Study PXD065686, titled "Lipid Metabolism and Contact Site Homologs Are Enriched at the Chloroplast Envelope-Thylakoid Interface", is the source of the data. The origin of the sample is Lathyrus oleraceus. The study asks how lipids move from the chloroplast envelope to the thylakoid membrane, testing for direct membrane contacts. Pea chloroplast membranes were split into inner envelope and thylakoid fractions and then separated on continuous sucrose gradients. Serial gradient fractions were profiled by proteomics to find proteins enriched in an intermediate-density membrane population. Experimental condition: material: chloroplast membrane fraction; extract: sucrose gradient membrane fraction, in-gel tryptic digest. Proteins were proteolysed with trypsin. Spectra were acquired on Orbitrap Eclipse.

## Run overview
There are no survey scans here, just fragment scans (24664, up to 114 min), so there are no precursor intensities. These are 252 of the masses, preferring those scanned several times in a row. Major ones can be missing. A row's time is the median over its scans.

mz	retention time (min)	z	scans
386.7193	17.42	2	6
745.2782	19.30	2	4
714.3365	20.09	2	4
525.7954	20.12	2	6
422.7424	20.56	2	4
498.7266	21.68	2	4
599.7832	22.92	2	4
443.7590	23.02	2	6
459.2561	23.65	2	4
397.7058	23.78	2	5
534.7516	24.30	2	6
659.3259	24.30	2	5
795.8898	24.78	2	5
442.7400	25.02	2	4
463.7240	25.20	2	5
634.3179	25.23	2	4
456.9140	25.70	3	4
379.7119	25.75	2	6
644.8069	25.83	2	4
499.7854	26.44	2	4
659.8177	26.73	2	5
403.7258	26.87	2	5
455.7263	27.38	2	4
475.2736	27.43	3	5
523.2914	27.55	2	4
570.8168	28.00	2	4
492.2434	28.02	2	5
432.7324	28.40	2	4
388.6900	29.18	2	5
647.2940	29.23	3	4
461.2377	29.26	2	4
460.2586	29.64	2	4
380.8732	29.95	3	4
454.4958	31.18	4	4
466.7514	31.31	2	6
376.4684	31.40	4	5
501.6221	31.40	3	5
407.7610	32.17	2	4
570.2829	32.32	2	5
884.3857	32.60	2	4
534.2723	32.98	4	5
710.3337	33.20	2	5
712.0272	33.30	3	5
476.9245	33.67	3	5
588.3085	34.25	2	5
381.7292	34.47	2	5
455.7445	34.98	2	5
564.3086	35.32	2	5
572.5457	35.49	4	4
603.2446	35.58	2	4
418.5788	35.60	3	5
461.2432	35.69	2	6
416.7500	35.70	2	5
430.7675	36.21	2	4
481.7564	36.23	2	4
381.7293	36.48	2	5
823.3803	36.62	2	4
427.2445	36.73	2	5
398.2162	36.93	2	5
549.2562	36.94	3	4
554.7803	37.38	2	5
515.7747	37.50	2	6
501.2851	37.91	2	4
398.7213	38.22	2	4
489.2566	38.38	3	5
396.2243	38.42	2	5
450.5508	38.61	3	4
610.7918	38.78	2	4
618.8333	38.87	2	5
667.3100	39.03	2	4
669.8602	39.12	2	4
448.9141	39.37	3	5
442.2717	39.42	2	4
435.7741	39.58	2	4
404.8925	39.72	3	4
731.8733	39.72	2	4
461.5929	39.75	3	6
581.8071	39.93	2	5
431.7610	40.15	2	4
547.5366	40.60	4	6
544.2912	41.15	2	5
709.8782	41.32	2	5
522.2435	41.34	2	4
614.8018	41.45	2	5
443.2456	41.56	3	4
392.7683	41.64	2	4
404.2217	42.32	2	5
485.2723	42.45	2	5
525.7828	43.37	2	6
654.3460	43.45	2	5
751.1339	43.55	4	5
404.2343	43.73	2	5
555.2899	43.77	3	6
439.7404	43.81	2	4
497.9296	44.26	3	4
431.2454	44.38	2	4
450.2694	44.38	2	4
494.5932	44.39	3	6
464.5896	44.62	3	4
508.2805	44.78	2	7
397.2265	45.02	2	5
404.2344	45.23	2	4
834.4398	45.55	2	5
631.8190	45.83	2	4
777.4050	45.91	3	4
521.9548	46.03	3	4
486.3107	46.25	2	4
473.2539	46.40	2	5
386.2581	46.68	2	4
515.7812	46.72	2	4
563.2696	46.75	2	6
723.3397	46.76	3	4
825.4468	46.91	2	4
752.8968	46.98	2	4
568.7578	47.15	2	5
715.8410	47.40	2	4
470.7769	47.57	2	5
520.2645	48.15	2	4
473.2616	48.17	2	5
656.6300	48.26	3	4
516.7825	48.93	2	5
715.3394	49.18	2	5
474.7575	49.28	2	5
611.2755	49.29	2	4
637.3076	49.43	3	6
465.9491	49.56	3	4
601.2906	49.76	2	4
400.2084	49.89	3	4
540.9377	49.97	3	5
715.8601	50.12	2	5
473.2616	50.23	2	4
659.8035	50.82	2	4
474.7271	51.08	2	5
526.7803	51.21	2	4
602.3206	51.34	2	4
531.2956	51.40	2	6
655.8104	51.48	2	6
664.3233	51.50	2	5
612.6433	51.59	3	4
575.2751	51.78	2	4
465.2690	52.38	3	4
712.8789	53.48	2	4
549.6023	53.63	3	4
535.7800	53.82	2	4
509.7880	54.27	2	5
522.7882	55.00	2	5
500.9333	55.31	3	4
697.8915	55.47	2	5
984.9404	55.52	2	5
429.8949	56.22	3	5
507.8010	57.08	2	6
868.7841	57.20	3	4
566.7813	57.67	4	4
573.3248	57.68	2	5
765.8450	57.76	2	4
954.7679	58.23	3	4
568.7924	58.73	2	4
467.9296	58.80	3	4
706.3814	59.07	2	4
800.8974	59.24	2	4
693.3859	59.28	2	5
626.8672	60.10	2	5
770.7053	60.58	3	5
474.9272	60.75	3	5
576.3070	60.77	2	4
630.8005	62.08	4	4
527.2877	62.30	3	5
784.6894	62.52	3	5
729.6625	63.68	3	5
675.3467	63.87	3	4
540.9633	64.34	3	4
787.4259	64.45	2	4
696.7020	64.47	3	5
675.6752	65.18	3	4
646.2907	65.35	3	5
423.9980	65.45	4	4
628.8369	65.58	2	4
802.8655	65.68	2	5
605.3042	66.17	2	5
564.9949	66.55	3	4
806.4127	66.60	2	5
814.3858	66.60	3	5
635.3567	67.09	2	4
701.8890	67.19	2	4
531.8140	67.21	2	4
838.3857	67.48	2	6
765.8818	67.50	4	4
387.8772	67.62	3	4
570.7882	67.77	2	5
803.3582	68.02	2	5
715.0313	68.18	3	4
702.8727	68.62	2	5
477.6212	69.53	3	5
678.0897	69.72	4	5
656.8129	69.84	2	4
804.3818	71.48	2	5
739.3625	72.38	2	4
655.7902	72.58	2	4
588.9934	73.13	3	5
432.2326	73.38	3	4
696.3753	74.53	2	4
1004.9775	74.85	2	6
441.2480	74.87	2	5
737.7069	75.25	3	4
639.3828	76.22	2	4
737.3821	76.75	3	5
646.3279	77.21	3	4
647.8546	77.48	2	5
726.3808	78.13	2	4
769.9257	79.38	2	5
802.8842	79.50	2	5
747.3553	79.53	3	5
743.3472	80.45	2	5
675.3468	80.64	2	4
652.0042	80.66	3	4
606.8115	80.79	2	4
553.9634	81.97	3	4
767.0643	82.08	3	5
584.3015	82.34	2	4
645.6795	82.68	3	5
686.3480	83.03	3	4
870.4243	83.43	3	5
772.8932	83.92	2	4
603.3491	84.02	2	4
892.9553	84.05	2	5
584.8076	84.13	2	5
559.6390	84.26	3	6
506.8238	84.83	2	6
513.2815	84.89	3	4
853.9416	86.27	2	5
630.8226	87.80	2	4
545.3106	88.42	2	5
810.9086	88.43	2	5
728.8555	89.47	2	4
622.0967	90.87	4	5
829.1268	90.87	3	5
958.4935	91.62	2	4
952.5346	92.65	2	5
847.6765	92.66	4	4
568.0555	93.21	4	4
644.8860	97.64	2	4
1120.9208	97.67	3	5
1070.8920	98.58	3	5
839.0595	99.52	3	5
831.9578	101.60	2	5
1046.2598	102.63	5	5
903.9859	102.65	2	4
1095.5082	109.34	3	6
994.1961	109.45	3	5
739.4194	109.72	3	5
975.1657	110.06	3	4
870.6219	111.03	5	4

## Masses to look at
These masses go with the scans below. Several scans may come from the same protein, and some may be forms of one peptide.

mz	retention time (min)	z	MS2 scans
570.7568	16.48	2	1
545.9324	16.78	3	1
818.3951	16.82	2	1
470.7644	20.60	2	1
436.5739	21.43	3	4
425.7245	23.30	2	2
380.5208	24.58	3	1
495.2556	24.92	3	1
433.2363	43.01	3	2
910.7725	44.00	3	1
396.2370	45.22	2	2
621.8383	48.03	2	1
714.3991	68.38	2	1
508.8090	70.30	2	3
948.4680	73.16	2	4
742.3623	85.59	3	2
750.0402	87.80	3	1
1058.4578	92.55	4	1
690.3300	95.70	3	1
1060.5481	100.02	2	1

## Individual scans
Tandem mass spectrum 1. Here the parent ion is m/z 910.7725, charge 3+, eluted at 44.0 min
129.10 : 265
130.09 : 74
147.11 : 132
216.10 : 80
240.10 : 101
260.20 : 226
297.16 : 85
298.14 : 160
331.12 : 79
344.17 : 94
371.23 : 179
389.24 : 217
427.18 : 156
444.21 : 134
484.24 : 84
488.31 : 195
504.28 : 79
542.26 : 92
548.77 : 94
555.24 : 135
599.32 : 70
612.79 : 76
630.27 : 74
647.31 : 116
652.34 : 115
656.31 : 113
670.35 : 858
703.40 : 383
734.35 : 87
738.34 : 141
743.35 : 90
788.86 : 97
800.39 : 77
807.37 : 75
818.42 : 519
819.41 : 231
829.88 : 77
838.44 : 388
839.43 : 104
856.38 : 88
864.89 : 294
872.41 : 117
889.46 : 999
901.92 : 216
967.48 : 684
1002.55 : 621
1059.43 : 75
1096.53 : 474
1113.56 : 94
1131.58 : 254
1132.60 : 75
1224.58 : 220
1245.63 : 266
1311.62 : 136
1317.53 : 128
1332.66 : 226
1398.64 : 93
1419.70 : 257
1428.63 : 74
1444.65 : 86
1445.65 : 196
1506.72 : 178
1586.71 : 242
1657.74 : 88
Explained peaks:
mz,ion
147.11,y1
260.20,y2
389.24,y3
488.31,y4
703.40,y6
818.42,y7
889.46,y8
1002.55,y9
1131.58,y10
1245.63,y11
1332.66,y12
1419.70,y13
1506.72,y14
599.32,b6
670.35,b7
838.44,b9
967.48,b10
484.24,b10^2+
1096.53,b11
548.77,b11^2+
1224.58,b12
612.79,b12^2+
1311.62,b13
656.31,b13^2+
1398.64,b14
864.89,b17^2+
129.10,y1-18
130.09,y1-17
371.23,y3-18
652.34,b7-18
647.31,b13-18^2+
216.10,int. QS
297.16,int. PAQ
298.14,int. PAE
331.12,int. SNE
427.18,int. PAEE
444.21,int. SNEL
542.26,int. PAQSSA
555.24,int. PAEEQ
Candidate: KPAQSSAPAEEQSSSNELADSQVELK, very strong, 99%

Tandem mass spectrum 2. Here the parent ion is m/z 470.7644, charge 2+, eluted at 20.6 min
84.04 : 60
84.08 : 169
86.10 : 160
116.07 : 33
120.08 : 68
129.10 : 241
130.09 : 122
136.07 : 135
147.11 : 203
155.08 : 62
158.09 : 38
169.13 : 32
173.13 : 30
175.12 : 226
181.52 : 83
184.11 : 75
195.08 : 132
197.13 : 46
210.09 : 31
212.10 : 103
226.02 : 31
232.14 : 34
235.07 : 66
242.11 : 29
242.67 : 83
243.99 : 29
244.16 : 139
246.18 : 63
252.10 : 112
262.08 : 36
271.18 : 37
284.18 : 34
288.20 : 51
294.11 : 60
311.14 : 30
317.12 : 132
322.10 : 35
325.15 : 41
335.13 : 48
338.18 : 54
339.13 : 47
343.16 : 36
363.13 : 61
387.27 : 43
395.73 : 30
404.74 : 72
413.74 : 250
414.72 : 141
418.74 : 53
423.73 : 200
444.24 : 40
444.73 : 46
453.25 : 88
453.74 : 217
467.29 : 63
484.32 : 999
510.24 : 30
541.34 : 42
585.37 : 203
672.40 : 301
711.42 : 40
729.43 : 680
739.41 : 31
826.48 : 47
Explained peaks:
mz,ion
175.12,y1
288.20,y2
387.27,y3
484.32,y4
242.67,y4^2+
585.37,y5
672.40,y6
729.43,y7
826.48,y8
413.74,y8^2+
212.10,b2
158.09,y1-17
271.18,y2-17
467.29,y4-17
284.18,y5-18^2+
711.42,y7-18
404.74,y8-18^2+
195.08,b2-17
252.10,b3-17
339.13,b4-17
184.11,a2
155.08,int. PG
169.13,int. PV-28
197.13,int. PV
242.11,int. PGS
343.16,int. PGST
86.10,Imm-L/I
Candidate: NPGSTPVLR, very strong, 99%

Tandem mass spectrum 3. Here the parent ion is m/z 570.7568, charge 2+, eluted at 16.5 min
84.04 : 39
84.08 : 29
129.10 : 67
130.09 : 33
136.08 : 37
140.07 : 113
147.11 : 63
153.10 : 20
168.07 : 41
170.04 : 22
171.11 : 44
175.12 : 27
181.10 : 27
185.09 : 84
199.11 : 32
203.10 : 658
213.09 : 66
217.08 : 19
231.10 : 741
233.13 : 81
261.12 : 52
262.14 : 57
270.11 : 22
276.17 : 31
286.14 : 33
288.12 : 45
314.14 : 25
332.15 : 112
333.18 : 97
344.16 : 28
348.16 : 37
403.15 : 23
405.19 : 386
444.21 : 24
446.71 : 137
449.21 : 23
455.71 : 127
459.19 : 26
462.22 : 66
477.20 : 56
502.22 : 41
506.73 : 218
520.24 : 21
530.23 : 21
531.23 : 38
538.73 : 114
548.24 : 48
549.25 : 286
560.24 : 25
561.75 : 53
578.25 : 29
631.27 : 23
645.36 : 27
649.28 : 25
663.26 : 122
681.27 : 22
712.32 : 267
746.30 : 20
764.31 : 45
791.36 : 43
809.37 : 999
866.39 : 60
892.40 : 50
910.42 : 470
Explained peaks:
mz,ion
147.11,y1
262.14,y2
333.18,y3
462.22,y4
549.25,y5
712.32,y6
809.37,y7
405.19,y7^2+
910.42,y8
455.71,y8^2+
231.10,b2
332.15,b3
129.10,y1-18
130.09,y1-17
444.21,y4-18
791.36,y7-18
892.40,y8-18
446.71,y8-18^2+
213.09,b2-18
314.14,b3-18
203.10,a2
561.75,prec-18^2+
171.11,int. TP-28
181.10,int. TP-18
199.11,int. TP
217.08,int. SE
233.13,int. PY-28
261.12,int. PY
270.11,int. SEA-18
288.12,int. SEA
348.16,int. PYS
403.15,int. SEAD
449.21,int. TPYS
477.20,int. PYSE
548.24,int. PYSEA
663.26,int. PYSEAD
84.04,Imm-E-18
84.08,Imm-K-17
136.08,Imm-Y
Candidate: TETPYSEADK, very strong, 99%

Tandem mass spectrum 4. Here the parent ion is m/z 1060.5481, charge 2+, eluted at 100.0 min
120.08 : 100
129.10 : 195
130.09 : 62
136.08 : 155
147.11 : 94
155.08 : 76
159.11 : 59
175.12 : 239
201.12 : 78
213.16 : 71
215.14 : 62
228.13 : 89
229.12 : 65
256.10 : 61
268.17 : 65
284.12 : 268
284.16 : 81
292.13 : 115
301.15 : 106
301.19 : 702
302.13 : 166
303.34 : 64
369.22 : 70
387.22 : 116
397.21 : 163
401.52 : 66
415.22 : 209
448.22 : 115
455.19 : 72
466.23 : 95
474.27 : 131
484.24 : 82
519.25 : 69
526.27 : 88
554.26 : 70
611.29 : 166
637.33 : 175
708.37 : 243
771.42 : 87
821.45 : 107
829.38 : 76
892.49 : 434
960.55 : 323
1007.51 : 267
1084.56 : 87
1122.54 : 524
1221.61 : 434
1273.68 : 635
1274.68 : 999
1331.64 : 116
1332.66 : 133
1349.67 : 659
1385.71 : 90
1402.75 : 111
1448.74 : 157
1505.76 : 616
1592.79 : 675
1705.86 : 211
Explained peaks:
mz,ion
175.12,y1
474.27,y4
637.33,y5
708.37,y6
821.45,y7
892.49,y8
1007.51,y9
1122.54,y10
1221.61,y11
1349.67,y12
1448.74,y13
1505.76,y14
1592.79,y15
1705.86,y16
229.12,b2
415.22,b4
771.42,b8
1331.64,y12-18
1332.66,y12-17
397.21,b4-18
201.12,a2
387.22,a4
213.16,int. VL
228.13,int. VQ
284.12,int. N(+0.98)SV-18
292.13,int. AYG
302.13,int. N(+0.98)SV
136.08,Imm-Y
Candidate: IN(+0.98)SVLSGVQVDDALAYGLER, very strong, 98%

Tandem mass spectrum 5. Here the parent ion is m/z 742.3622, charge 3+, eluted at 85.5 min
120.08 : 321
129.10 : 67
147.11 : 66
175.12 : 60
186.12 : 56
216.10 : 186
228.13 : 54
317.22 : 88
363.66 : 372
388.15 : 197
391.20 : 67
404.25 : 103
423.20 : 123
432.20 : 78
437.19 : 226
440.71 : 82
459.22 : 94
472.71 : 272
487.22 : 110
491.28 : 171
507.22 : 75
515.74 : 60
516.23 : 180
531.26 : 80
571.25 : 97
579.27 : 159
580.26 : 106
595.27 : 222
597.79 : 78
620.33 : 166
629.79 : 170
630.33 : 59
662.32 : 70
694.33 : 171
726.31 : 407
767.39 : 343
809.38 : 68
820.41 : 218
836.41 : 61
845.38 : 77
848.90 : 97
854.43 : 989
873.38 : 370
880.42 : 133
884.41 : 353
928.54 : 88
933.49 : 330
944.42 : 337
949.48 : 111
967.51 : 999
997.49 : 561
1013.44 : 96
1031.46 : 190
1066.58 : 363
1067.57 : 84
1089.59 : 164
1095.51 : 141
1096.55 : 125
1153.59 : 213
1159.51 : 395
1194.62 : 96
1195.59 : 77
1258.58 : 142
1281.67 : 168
Explained peaks:
mz,ion
147.11,y1
317.22,y3
404.25,y4
491.28,y5
620.33,y6
767.39,y7
854.43,y8
967.51,y9
1066.58,y10
1281.67,y12
432.20,b3
579.27,b4
726.31,b5
363.66,b5^2+
873.38,b6
437.19,b6^2+
944.42,b7
472.71,b7^2+
1031.46,b8
516.23,b8^2+
1159.51,b9
580.26,b9^2+
1258.58,b10
629.79,b10^2+
129.10,y1-18
836.41,y8-18
809.38,b6-64
880.42,b7-64
1013.44,b8-18
507.22,b8-18^2+
1095.51,b9-64
571.25,b9-18^2+
845.38,a6
216.10,int. SQ
228.13,int. QV
120.08,Imm-F
Candidate: RQM(+15.99)FM(+15.99)FASQVLSFESSGIK, very strong, 99%

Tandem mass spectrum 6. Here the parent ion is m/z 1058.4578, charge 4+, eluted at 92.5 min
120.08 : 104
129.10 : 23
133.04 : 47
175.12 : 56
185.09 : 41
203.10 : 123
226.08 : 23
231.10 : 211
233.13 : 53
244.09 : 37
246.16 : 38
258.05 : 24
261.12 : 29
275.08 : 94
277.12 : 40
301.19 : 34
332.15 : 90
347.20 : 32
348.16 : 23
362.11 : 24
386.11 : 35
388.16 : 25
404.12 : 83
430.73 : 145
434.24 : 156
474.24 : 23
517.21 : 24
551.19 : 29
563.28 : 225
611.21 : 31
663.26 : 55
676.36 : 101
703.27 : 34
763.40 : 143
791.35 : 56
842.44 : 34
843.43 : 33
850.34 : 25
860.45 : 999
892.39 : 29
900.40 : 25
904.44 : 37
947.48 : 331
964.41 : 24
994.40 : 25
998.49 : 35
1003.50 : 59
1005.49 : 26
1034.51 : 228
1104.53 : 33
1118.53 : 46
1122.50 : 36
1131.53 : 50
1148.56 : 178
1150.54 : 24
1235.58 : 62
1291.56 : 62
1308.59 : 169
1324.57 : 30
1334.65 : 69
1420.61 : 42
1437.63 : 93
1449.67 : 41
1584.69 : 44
Explained peaks:
mz,ion
175.12,y1
246.16,y2
347.20,y3
434.24,y4
563.28,y5
676.36,y6
763.40,y7
860.45,y8
430.73,y8^2+
947.48,y9
474.24,y9^2+
1034.51,y10
1148.56,y11
1308.59,y12
1437.63,y13
1584.69,y14
231.10,b2
332.15,b3
994.40,b9
1122.50,b10
1235.58,b11
1334.65,b12
1449.67,b13
842.44,y8-18
843.43,y8-17
1131.53,y11-17
1291.56,y12-17
1420.61,y13-17
964.41,b17-17^2+
203.10,a2
185.09,int. SP
226.08,int. NE-18
233.13,int. PY-28
244.09,int. NE
261.12,int. PY
275.08,int. C(+57.02)N
277.12,int. EF
348.16,int. PYS
362.11,int. C(+57.02)NS
386.11,int. C(+57.02)NE-18
404.12,int. C(+57.02)NE
517.21,int. ELC(+57.02)N
551.19,int. C(+57.02)NEF
663.26,int. PYSEAD
120.08,Imm-F
133.04,Imm-C(cam)
Candidate: TETPYSEADKIVDSM(+15.99)NFGELC(+57.02)NEFEC(+57.02)NSSPSIESTAR, very strong, 99%

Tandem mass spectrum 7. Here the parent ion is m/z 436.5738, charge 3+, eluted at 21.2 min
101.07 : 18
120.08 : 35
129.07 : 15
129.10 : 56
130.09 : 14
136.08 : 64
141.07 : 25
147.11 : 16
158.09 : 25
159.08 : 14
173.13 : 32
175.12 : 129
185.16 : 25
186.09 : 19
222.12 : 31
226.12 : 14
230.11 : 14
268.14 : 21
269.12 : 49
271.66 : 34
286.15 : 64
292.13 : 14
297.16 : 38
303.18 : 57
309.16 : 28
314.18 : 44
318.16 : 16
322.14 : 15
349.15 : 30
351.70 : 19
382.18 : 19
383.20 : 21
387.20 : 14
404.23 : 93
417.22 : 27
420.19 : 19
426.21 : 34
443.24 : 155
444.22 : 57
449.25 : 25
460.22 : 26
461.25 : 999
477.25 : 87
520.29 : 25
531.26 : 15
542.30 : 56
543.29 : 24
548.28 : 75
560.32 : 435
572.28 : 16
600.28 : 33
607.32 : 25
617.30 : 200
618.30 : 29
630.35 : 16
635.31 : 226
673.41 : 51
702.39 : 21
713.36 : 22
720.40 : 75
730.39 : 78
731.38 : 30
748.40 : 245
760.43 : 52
Explained peaks:
mz,ion
175.12,y1
303.18,y2
404.23,y3
461.25,y4
560.32,y5
673.41,y6
760.43,y7
314.18,b3
477.25,b4
548.28,b5
635.31,b6
318.16,b6^2+
748.40,b7
158.09,y1-17
286.15,y2-17
387.20,y3-17
443.24,y4-18
444.22,y4-17
222.12,y4-18^2+
542.30,y5-18
543.29,y5-17
271.66,y5-18^2+
297.16,b3-17
460.22,b4-17
531.26,b5-17
617.30,b6-18
309.16,b6-18^2+
730.39,b7-18
731.38,b7-17
449.25,a4
520.29,a5
607.32,a6
720.40,a7
141.07,int. AS-18
159.08,int. AS
186.09,int. GQ
230.11,int. TQ
292.13,int. QY
322.14,int. YAS
349.15,int. GQY
420.19,int. GQYA
101.07,Imm-Q
136.08,Imm-Y
Candidate: KGQYASLVGTQR, very strong, 99%

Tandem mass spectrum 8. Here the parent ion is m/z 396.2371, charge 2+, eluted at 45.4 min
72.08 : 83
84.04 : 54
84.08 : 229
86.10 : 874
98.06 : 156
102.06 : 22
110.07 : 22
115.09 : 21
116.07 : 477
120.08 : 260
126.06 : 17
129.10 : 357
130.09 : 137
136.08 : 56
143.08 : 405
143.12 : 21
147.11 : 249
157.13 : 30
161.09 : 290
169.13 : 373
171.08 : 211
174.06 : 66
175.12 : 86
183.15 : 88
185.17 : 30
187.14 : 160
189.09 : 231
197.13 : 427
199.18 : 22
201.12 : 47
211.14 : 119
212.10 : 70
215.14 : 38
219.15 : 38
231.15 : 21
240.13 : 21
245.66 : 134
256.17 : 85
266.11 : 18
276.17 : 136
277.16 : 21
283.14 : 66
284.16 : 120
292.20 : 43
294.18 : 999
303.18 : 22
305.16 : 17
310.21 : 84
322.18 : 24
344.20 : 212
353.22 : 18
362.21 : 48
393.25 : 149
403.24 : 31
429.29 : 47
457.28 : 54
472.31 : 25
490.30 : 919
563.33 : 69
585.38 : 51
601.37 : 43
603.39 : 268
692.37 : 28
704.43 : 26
Explained peaks:
mz,ion
147.11,y1
294.18,y2
393.25,y3
490.30,y4
245.66,y4^2+
603.39,y5
704.43,y6
189.09,b2
129.10,y1-18
130.09,y1-17
276.17,y2-18
277.16,y2-17
171.08,b2-18
284.16,b3-18
161.09,a2
169.13,int. PV-28
183.15,int. LP-28
187.14,int. TL-28
197.13,int. PV
211.14,int. LP
215.14,int. TL
310.21,int. LPV
344.20,int. PVF
457.28,int. LPVF
72.08,Imm-V
84.08,Imm-K-17
86.10,Imm-L/I
120.08,Imm-F
Candidate: STLPVFK, very strong, 99%

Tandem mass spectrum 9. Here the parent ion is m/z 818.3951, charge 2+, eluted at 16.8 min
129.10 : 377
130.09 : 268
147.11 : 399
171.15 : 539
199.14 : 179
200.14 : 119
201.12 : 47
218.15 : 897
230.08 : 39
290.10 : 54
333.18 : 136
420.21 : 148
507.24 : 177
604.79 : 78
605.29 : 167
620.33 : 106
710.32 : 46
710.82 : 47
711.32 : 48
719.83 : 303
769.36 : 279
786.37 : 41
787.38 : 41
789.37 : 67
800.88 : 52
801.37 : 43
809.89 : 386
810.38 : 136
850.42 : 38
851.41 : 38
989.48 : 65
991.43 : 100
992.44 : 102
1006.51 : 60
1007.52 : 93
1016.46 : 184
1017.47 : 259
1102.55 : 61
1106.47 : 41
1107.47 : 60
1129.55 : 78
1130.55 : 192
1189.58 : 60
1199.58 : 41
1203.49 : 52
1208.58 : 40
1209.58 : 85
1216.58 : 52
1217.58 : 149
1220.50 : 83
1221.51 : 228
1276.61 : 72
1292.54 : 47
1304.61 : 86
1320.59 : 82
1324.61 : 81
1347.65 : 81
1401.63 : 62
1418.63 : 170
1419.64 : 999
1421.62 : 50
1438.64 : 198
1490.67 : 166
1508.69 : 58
Explained peaks:
mz,ion
147.11,y1
218.15,y2
333.18,y3
420.21,y4
507.24,y5
620.33,y6
850.42,y8
1006.51,y9
1208.58,y11
604.79,y11^2+
199.14,b2
786.37,b7
1016.46,b9
1129.55,b10
1216.58,b11
1418.63,b13
129.10,y1-18
130.09,y1-17
200.14,y2-18
201.12,y2-17
1419.64,y13-18
710.32,y13-18^2+
710.82,y13-17^2+
171.15,a2
230.08,int. ND
290.10,int. SSD
711.32,y13-17^2+ 13C
787.38,b7 13C
851.41,y8 13C
Candidate: VVNDSDRTELSSDAK, very strong, 99%

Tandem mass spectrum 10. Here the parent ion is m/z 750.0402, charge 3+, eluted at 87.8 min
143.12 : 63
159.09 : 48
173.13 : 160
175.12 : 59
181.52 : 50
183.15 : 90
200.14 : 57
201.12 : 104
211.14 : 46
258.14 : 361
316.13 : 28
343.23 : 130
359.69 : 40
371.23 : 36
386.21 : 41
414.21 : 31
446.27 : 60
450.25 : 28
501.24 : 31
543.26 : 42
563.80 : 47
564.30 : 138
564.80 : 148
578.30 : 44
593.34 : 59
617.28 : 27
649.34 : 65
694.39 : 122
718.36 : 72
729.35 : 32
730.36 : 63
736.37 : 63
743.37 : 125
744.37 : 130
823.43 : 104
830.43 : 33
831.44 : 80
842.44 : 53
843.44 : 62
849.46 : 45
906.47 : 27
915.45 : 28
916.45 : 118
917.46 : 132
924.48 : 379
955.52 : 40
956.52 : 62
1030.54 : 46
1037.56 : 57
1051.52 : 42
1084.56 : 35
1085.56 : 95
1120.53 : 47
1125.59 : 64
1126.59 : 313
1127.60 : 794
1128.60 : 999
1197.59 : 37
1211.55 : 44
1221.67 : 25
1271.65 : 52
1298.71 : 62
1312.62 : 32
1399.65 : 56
Explained peaks:
mz,ion
175.12,y1
446.27,y4
593.34,y5
694.39,y6
823.43,y7
924.48,y8
1037.56,y9
1197.59,y10
1312.62,y11
1399.65,y12
450.25,b5
578.30,b6
649.34,b7
736.37,b8
849.46,b9
1051.52,b11
1211.55,b12
906.47,y8-18
718.36,b8-18
359.69,b8-18^2+
831.44,b9-18
Candidate: AHGLAQASISDC(+57.02)ITETFSAIR, very strong, 99%

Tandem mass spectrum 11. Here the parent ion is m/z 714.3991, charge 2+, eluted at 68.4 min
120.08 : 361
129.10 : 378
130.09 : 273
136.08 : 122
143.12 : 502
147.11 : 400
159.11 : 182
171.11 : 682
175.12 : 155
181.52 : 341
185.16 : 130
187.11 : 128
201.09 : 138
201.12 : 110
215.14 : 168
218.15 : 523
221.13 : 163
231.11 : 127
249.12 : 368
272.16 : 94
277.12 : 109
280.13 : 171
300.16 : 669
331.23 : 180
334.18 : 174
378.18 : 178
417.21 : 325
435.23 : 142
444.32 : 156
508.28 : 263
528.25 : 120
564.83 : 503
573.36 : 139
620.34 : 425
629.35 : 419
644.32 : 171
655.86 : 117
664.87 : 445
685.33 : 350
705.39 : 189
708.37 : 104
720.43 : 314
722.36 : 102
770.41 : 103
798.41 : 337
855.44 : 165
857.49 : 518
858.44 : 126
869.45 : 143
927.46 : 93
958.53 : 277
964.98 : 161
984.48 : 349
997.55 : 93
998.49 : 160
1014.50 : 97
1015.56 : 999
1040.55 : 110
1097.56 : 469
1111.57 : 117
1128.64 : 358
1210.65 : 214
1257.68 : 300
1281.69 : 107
Explained peaks:
mz,ion
147.11,y1
218.15,y2
331.23,y3
444.32,y4
573.36,y5
720.43,y6
857.49,y7
958.53,y8
1015.56,y9
508.28,y9^2+
1128.64,y10
564.83,y10^2+
1257.68,y11
629.35,y11^2+
664.87,y12^2+
171.11,b2
300.16,b3
708.37,b7
855.44,b8
984.48,b9
1097.56,b10
1210.65,b11
1281.69,b12
129.10,y1-18
130.09,y1-17
201.12,y2-17
997.55,y9-18
620.34,y11-18^2+
655.86,y12-18^2+
143.12,a2
272.16,a3
705.39,prec-18^2+
201.09,int. AE
249.12,int. FE-28
277.12,int. FE
120.08,Imm-F
Candidate: VAELGTHFELLAK, very strong, 99%

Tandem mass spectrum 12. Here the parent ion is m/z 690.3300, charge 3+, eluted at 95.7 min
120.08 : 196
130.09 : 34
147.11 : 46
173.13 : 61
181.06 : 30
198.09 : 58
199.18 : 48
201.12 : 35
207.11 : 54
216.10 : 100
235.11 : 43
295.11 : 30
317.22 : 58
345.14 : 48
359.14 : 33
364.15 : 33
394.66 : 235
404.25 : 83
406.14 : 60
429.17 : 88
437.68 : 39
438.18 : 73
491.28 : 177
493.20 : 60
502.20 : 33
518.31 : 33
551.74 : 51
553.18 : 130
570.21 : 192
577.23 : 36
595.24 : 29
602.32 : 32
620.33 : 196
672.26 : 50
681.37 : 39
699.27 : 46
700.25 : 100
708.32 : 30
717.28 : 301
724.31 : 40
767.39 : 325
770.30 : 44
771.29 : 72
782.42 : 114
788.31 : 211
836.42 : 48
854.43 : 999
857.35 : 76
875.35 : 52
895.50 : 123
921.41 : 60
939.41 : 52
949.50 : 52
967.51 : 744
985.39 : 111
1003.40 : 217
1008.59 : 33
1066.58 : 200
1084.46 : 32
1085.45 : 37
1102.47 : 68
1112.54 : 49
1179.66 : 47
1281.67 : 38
Against scan 5, this peptide measures about 156.10 Da lighter. The peaks in common include that scan's y4, y5, y6, y7, y8, y9, y10 and y12. Shifted by that mass: scan 5's b5 to 570.21 (b4 here), b6 to 717.28 (b5 here), b7 to 788.31 (b6 here), b8 to 875.35 (b7 here), b9 to 1003.40 (b8 here).
Explained peaks:
mz,ion
147.11,y1
317.22,y3
404.25,y4
491.28,y5
620.33,y6
767.39,y7
854.43,y8
967.51,y9
1066.58,y10
1281.67,y12
570.21,b4
717.28,b5
788.31,b6
875.35,b7
1003.40,b8
1102.47,b9
130.09,y1-17
602.32,y6-18
836.42,y8-18
949.50,y9-18
406.14,b3-17
553.18,b4-17
699.27,b5-18
700.25,b5-17
724.31,b6-64
770.30,b6-18
771.29,b6-17
939.41,b8-64
985.39,b8-18
1084.46,b9-18
1085.45,b9-17
173.13,int. LS-28
198.09,int. SQ-18
201.12,int. LS
207.11,int. SF-28
216.10,int. SQ
235.11,int. SF
295.11,int. M(+15.99)F
364.15,int. SFE
120.08,Imm-F
Candidate: QM(+15.99)FM(+15.99)FASQVLSFESSGIK, very strong, 99%

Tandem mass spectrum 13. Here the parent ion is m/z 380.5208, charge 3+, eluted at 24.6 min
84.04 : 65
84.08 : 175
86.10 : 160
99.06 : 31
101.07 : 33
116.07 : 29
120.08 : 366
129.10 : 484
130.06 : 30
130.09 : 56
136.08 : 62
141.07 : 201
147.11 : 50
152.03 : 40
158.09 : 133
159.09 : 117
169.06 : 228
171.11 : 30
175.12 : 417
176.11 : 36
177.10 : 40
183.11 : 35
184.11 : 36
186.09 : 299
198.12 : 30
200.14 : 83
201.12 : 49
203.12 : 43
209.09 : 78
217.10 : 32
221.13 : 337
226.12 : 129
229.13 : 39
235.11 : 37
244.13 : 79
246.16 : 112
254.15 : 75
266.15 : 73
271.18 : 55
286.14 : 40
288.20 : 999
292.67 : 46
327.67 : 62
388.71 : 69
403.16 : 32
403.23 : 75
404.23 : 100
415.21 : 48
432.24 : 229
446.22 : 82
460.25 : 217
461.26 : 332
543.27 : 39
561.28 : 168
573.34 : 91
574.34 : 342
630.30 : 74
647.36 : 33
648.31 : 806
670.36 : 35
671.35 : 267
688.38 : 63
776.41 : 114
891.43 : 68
Explained peaks:
mz,ion
175.12,y1
246.16,y2
432.24,y3
561.28,y4
648.31,y5
776.41,y6
388.71,y6^2+
891.43,y7
446.22,y7^2+
158.09,y1-17
229.13,y2-17
415.21,y3-17
543.27,y4-18
630.30,y5-18
221.13,a2
403.16,int. SEW
84.04,Imm-E-18
84.08,Imm-K-17
120.08,Imm-F
159.09,Imm-W
Candidate: TFDKSEWAR, very strong, 99%

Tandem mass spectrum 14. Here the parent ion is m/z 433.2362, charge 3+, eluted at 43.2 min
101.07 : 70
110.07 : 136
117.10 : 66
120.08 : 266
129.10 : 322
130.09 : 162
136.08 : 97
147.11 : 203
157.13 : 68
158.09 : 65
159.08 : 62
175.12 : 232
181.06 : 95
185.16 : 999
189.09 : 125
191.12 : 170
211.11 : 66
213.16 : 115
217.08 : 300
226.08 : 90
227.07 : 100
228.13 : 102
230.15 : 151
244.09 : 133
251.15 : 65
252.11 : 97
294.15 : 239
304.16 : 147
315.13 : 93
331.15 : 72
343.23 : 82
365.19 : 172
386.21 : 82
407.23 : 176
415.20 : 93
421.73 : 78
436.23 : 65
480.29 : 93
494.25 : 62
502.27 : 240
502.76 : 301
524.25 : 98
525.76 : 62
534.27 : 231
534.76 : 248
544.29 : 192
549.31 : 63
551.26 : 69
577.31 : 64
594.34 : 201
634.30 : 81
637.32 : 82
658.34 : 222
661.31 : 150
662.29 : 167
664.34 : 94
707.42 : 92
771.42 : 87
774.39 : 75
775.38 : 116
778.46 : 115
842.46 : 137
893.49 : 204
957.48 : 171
Explained peaks:
mz,ion
147.11,y1
294.15,y2
407.23,y3
544.29,y4
658.34,y5
771.42,y6
386.21,y6^2+
842.46,y7
421.73,y7^2+
957.48,y8
213.16,b2
129.10,y1-18
130.09,y1-17
230.15,y2-64
343.23,y3-64
480.29,y4-64
594.34,y5-64
707.42,y6-64
778.46,y7-64
893.49,y8-64
534.27,y9-18^2+
534.76,y9-17^2+
185.16,a2
315.13,int. QDA
365.19,int. LNH
436.23,int. ALNH
101.07,Imm-Q
110.07,Imm-H
Candidate: LVQDALNHLM(+15.99)K, very strong, 99%

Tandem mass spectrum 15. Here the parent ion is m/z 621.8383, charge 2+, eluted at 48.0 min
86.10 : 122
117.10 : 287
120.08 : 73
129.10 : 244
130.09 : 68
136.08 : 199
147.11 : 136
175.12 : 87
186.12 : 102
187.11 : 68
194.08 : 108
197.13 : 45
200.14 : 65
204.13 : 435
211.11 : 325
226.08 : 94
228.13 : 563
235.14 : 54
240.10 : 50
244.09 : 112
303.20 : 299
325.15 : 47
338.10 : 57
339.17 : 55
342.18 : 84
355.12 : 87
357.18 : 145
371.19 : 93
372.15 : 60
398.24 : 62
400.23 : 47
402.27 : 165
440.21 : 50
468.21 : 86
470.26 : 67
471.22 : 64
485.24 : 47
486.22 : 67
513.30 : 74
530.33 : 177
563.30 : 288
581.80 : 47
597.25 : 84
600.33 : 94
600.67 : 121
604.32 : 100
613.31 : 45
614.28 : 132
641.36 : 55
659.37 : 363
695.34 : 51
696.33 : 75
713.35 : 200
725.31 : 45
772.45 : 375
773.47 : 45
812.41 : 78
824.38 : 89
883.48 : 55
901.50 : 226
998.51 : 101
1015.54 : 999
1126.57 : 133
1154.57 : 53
Explained peaks:
mz,ion
147.11,y1
204.13,y2
303.20,y3
402.27,y4
530.33,y5
659.37,y6
772.45,y7
901.50,y8
1015.54,y9
228.13,b2
342.18,b3
471.22,b4
713.35,b6
129.10,y1-18
130.09,y1-17
186.12,y2-18
187.11,y2-17
513.30,y5-17
641.36,y6-18
883.48,y8-18
998.51,y9-17
1126.57,y10-17
563.30,y10-18^2+
211.11,b2-17
325.15,b3-17
695.34,b6-18
696.33,b6-17
824.38,b7-17
200.14,a2
226.08,int. NE-18
244.09,int. NE
339.17,int. NEL-18
357.18,int. NEL
371.19,int. LEQ
372.15,int. QNE
470.26,int. LEQV
486.22,int. NELE
86.10,Imm-L/I
Candidate: VQNELEQVVGK, very strong, 99%

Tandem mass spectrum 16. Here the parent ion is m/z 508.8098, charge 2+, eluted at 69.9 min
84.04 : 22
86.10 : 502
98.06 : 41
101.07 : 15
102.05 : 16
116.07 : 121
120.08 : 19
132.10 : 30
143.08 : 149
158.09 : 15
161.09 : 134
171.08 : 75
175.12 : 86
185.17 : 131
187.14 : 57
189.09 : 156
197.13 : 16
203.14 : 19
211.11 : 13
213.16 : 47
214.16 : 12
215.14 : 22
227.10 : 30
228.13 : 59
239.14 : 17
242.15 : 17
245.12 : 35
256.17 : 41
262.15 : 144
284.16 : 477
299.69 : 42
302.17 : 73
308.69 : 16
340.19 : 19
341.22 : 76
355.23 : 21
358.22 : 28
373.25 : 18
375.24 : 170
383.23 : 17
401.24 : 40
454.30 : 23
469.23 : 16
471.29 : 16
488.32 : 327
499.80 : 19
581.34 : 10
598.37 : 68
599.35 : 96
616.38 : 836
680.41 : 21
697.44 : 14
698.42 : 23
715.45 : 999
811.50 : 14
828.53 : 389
Explained peaks:
mz,ion
175.12,y1
262.15,y2
375.24,y3
488.32,y4
616.38,y5
308.69,y5^2+
715.45,y6
828.53,y7
189.09,b2
302.17,b3
401.24,b4
158.09,y1-17
245.12,y2-17
471.29,y4-17
598.37,y5-18
599.35,y5-17
299.69,y5-18^2+
697.44,y6-18
698.42,y6-17
811.50,y7-17
171.08,b2-18
284.16,b3-18
383.23,b4-18
161.09,a2
373.25,a4
499.80,prec-18^2+
185.17,int. IV-28
187.14,int. TI-28
197.13,int. TI-18
213.16,int. IV
214.16,int. QL-28
215.14,int. TI
228.13,int. VQ
242.15,int. QL
341.22,int. IVQ
355.23,int. QLL
454.30,int. IVQL
84.04,Imm-Q-17
86.10,Imm-L/I
101.07,Imm-Q
Candidate: STIVQLLSR, very strong, 99%

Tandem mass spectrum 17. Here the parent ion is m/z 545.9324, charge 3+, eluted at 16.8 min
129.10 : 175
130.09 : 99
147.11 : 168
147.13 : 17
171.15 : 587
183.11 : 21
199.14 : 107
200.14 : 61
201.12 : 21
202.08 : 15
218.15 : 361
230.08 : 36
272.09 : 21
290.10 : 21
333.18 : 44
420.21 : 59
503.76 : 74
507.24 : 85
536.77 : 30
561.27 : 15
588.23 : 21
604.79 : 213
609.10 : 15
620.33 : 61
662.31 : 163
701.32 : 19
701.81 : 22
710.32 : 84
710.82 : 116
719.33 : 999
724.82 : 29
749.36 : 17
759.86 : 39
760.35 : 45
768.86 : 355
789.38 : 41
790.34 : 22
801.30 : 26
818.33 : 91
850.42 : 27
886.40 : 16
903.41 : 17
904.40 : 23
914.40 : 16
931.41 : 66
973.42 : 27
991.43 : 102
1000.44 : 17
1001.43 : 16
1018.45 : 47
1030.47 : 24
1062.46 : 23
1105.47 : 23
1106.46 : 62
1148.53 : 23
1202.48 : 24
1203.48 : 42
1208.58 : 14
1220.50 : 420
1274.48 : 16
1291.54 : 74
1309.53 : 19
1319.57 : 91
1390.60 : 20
Same neutral mass as scan 9, at another charge and at about the same time. The peaks in common include scan 9's y2, y3, y4, y5, y6, y8, y11 and y11^2+.
Explained peaks:
mz,ion
147.11,y1
218.15,y2
333.18,y3
420.21,y4
507.24,y5
620.33,y6
749.36,y7
850.42,y8
503.76,y9^2+
561.27,y10^2+
1208.58,y11
604.79,y11^2+
662.31,y12^2+
719.33,y13^2+
768.86,y14^2+
199.14,b2
129.10,y1-18
130.09,y1-17
200.14,y2-18
201.12,y2-17
710.32,y13-18^2+
710.82,y13-17^2+
759.86,y14-18^2+
760.35,y14-17^2+
701.32,b13-17^2+
171.15,a2
202.08,int. ND-28
230.08,int. ND
272.09,int. SSD-18
290.10,int. SSD
Candidate: VVNDSDRTELSSDAK, very strong, 99%

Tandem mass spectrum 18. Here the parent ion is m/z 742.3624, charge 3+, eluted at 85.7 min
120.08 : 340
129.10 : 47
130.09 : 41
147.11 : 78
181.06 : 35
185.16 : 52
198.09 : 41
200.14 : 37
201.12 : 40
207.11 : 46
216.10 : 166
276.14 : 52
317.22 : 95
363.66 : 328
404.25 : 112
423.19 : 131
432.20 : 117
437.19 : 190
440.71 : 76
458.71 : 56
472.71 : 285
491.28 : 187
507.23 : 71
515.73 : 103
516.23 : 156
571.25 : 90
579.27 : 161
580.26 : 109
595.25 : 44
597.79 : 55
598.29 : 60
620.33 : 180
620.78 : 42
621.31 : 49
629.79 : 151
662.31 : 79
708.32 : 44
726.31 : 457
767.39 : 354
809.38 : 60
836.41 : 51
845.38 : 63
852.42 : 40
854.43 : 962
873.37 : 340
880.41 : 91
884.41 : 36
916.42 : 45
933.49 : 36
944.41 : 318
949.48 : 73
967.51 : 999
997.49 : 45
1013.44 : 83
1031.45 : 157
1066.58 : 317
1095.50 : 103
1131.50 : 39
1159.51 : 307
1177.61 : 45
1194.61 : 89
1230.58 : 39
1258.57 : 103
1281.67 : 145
Same precursor as scan 5 and at about the same time. Shared peaks include that scan's y4, y5, y6, y7, y8, y9, y10 and y12.
Explained peaks:
mz,ion
147.11,y1
317.22,y3
404.25,y4
491.28,y5
620.33,y6
767.39,y7
854.43,y8
967.51,y9
1066.58,y10
1281.67,y12
432.20,b3
579.27,b4
726.31,b5
363.66,b5^2+
873.37,b6
437.19,b6^2+
944.41,b7
472.71,b7^2+
1031.45,b8
516.23,b8^2+
1159.51,b9
1258.57,b10
629.79,b10^2+
129.10,y1-18
130.09,y1-17
836.41,y8-18
1177.61,y11-17
662.31,b5-64
809.38,b6-64
880.41,b7-64
1013.44,b8-18
507.23,b8-18^2+
1095.50,b9-64
571.25,b9-18^2+
620.78,b10-18^2+
845.38,a6
916.42,a7
1131.50,a9
1230.58,a10
198.09,int. SQ-18
201.12,int. LS
216.10,int. SQ
120.08,Imm-F
Candidate: RQM(+15.99)FM(+15.99)FASQVLSFESSGIK, very strong, 99%

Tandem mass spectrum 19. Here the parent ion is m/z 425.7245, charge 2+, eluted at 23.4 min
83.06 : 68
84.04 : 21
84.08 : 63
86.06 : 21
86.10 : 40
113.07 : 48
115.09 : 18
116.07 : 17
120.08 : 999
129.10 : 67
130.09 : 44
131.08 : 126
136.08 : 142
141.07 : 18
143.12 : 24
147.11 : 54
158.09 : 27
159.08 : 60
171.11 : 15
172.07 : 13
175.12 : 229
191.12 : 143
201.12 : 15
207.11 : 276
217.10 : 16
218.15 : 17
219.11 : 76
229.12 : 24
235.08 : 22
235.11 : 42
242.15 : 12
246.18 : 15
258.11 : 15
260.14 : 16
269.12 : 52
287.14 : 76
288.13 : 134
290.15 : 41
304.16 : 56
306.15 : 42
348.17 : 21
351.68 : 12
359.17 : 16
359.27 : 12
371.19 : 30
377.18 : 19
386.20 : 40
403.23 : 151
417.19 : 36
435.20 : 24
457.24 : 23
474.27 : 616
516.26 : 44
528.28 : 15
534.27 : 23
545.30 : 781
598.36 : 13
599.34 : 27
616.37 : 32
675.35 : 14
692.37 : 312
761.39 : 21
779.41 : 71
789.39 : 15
Explained peaks:
mz,ion
175.12,y1
304.16,y2
403.23,y3
474.27,y4
545.30,y5
692.37,y6
779.41,y7
159.08,b2
306.15,b3
377.18,b4
158.09,y1-17
287.14,y2-17
386.20,y3-17
457.24,y4-17
528.28,y5-17
675.35,y6-17
761.39,y7-18
141.07,b2-18
288.13,b3-18
359.17,b4-18
131.08,a2
143.12,int. AV-28
171.11,int. AV
191.12,int. FA-28
201.12,int. VE-28
207.11,int. SF-28
217.10,int. SF-18
219.11,int. FA
229.12,int. VE
235.11,int. SF
242.15,int. AAV
290.15,int. FAA
371.19,int. AAVE
84.04,Imm-E-18
120.08,Imm-F
Candidate: ASFAAVER, very strong, 99%

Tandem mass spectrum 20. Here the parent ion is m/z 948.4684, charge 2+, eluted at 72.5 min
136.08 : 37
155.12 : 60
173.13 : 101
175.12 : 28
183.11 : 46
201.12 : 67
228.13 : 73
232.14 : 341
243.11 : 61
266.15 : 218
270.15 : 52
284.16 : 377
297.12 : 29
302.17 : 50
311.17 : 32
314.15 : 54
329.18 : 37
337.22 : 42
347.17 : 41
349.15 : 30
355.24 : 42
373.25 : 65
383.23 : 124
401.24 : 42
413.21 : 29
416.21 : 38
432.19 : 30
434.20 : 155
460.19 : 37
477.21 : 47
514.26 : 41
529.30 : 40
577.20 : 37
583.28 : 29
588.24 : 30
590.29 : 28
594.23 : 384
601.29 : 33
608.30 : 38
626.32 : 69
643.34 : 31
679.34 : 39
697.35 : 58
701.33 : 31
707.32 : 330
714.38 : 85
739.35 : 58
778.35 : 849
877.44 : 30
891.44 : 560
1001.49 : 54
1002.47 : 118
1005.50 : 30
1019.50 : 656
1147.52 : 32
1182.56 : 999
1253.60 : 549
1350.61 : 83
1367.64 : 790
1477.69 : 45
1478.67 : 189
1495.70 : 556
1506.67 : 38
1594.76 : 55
Explained peaks:
mz,ion
175.12,y1
232.14,y2
347.17,y3
434.20,y4
594.23,y5
707.32,y6
778.35,y7
891.44,y8
1019.50,y9
1182.56,y10
1253.60,y11
1367.64,y12
1495.70,y13
1594.76,y14
201.12,b2
302.17,b3
401.24,b4
529.30,b5
643.34,b6
714.38,b7
877.44,b8
1005.50,b9
577.20,y5-17
1001.49,y9-18
1002.47,y9-17
1350.61,y12-17
1477.69,y13-18
1478.67,y13-17
739.35,y13-18^2+
183.11,b2-18
284.16,b3-18
383.23,b4-18
626.32,b6-17
697.35,b7-17
173.13,a2
373.25,a4
228.13,int. VQ
243.11,int. QN
311.17,int. TVQ-18
314.15,int. QNA
329.18,int. TVQ
349.15,int. NAY
413.21,int. VQNA
416.21,int. STVQ
477.21,int. QNAY
136.08,Imm-Y
Candidate: LSTVQNAYQIALC(+57.02)SDGR, very strong, 99%

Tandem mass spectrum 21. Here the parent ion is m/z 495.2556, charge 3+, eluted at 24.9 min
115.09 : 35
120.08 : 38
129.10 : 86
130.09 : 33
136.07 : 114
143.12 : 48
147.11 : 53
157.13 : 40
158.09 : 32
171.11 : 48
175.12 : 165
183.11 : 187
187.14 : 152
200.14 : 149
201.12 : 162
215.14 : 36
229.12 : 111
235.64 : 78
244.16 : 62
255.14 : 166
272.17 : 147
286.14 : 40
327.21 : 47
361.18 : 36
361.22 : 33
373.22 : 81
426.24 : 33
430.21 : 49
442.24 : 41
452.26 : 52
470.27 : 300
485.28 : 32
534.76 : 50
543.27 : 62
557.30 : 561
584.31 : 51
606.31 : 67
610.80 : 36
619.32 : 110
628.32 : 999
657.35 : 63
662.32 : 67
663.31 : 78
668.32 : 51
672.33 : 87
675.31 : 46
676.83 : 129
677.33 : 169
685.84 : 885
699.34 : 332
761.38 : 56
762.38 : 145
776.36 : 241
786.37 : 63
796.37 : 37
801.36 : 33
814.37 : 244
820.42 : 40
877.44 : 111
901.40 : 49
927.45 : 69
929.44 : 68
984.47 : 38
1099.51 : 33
Explained peaks:
mz,ion
175.12,y1
272.17,y2
373.22,y3
470.27,y4
235.64,y4^2+
557.30,y5
672.33,y6
801.36,y7
929.44,y8
543.27,y9^2+
628.32,y11^2+
685.84,y12^2+
229.12,b2
286.14,b3
927.45,b8
158.09,y1-17
255.14,y2-17
452.26,y4-18
534.76,y9-17^2+
619.32,y11-18^2+
676.83,y12-18^2+
201.12,a2
143.12,int. GL-28
171.11,int. GL
327.21,int. GLR
442.24,int. DGLR
677.33,y12-18^2+ 13C
Candidate: LDGLRQEDSPTPR, very strong, 99%

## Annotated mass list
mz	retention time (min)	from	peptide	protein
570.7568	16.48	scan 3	TETPYSEADK	AT1G65230-like protein (A0A9D4XWK2)
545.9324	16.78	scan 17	VVNDSDRTELSSDAK	AT1G65230-like protein (A0A9D4XWK2)
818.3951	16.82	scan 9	VVNDSDRTELSSDAK	AT1G65230-like protein (A0A9D4XWK2)
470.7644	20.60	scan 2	NPGSTPVLR	Peroxisomal membrane protein PMP30B (A0A9D4ZXN0)
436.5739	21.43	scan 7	KGQYASLVGTQR	ABC transporter B member 28 (A0A9D5GX69)
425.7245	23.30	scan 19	ASFAAVER	ABC transporter B member 28 (A0A9D5GX69)
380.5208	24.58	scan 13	TFDKSEWAR	ABC transporter B member 28 (A0A9D5GX69)
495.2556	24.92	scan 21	LDGLRQEDSPTPR	ABC transporter B member 28 (A0A9D5GX69)
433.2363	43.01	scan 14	LVQDALNHLM(+15.99)K	ABC transporter B member 28 (A0A9D5GX69)
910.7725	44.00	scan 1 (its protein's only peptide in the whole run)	KPAQSSAPAEEQSSSNELADSQVELK	protein-serine/threonine phosphatase (A0A9D4WNS0) (rests on one peptide)
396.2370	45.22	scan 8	STLPVFK	ABC transporter B member 28 (A0A9D5GX69)
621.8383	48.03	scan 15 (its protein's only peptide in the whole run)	VQNELEQVVGK	Cytochrome P450 (A0A9D5AT98) (rests on one peptide)
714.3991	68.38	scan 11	VAELGTHFELLAK	ABC transporter B member 28 (A0A9D5GX69)
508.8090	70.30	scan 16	STIVQLLSR	ABC transporter B member 28 (A0A9D5GX69)
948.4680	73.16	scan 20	LSTVQNAYQIALC(+57.02)SDGR	ABC transporter B member 28 (A0A9D5GX69)
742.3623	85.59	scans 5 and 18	RQM(+15.99)FM(+15.99)FASQVLSFESSGIK	ABC transporter B member 28 (A0A9D5GX69)
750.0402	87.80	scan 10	AHGLAQASISDC(+57.02)ITETFSAIR	ABC transporter B member 28 (A0A9D5GX69)
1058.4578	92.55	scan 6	TETPYSEADKIVDSM(+15.99)NFGELC(+57.02)NEFEC(+57.02)NSSPSIESTAR	AT1G65230-like protein (A0A9D4XWK2)
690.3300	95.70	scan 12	QM(+15.99)FM(+15.99)FASQVLSFESSGIK	ABC transporter B member 28 (A0A9D5GX69)
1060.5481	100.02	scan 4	IN(+0.98)SVLSGVQVDDALAYGLER	ABC transporter B member 28 (A0A9D5GX69)

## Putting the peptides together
- Scans 3, 6, 9 and 17: 3 peptides of AT1G65230-like protein (KIW84_033412, A0A9D4XWK2). These scans cover residues 82-133 of its 336 residues.
- Scans 4, 5, 7, 8, 10, 11, 12, 13, 14, 16, 18, 19, 20 and 21: 13 peptides of ABC transporter B member 28 (KIW84_013051, A0A9D5GX69). These scans cover residues 81-93, 273-300, 310-328, 395-422, 514-522, 540-548, 650-660 and 671-712 of its 716 residues.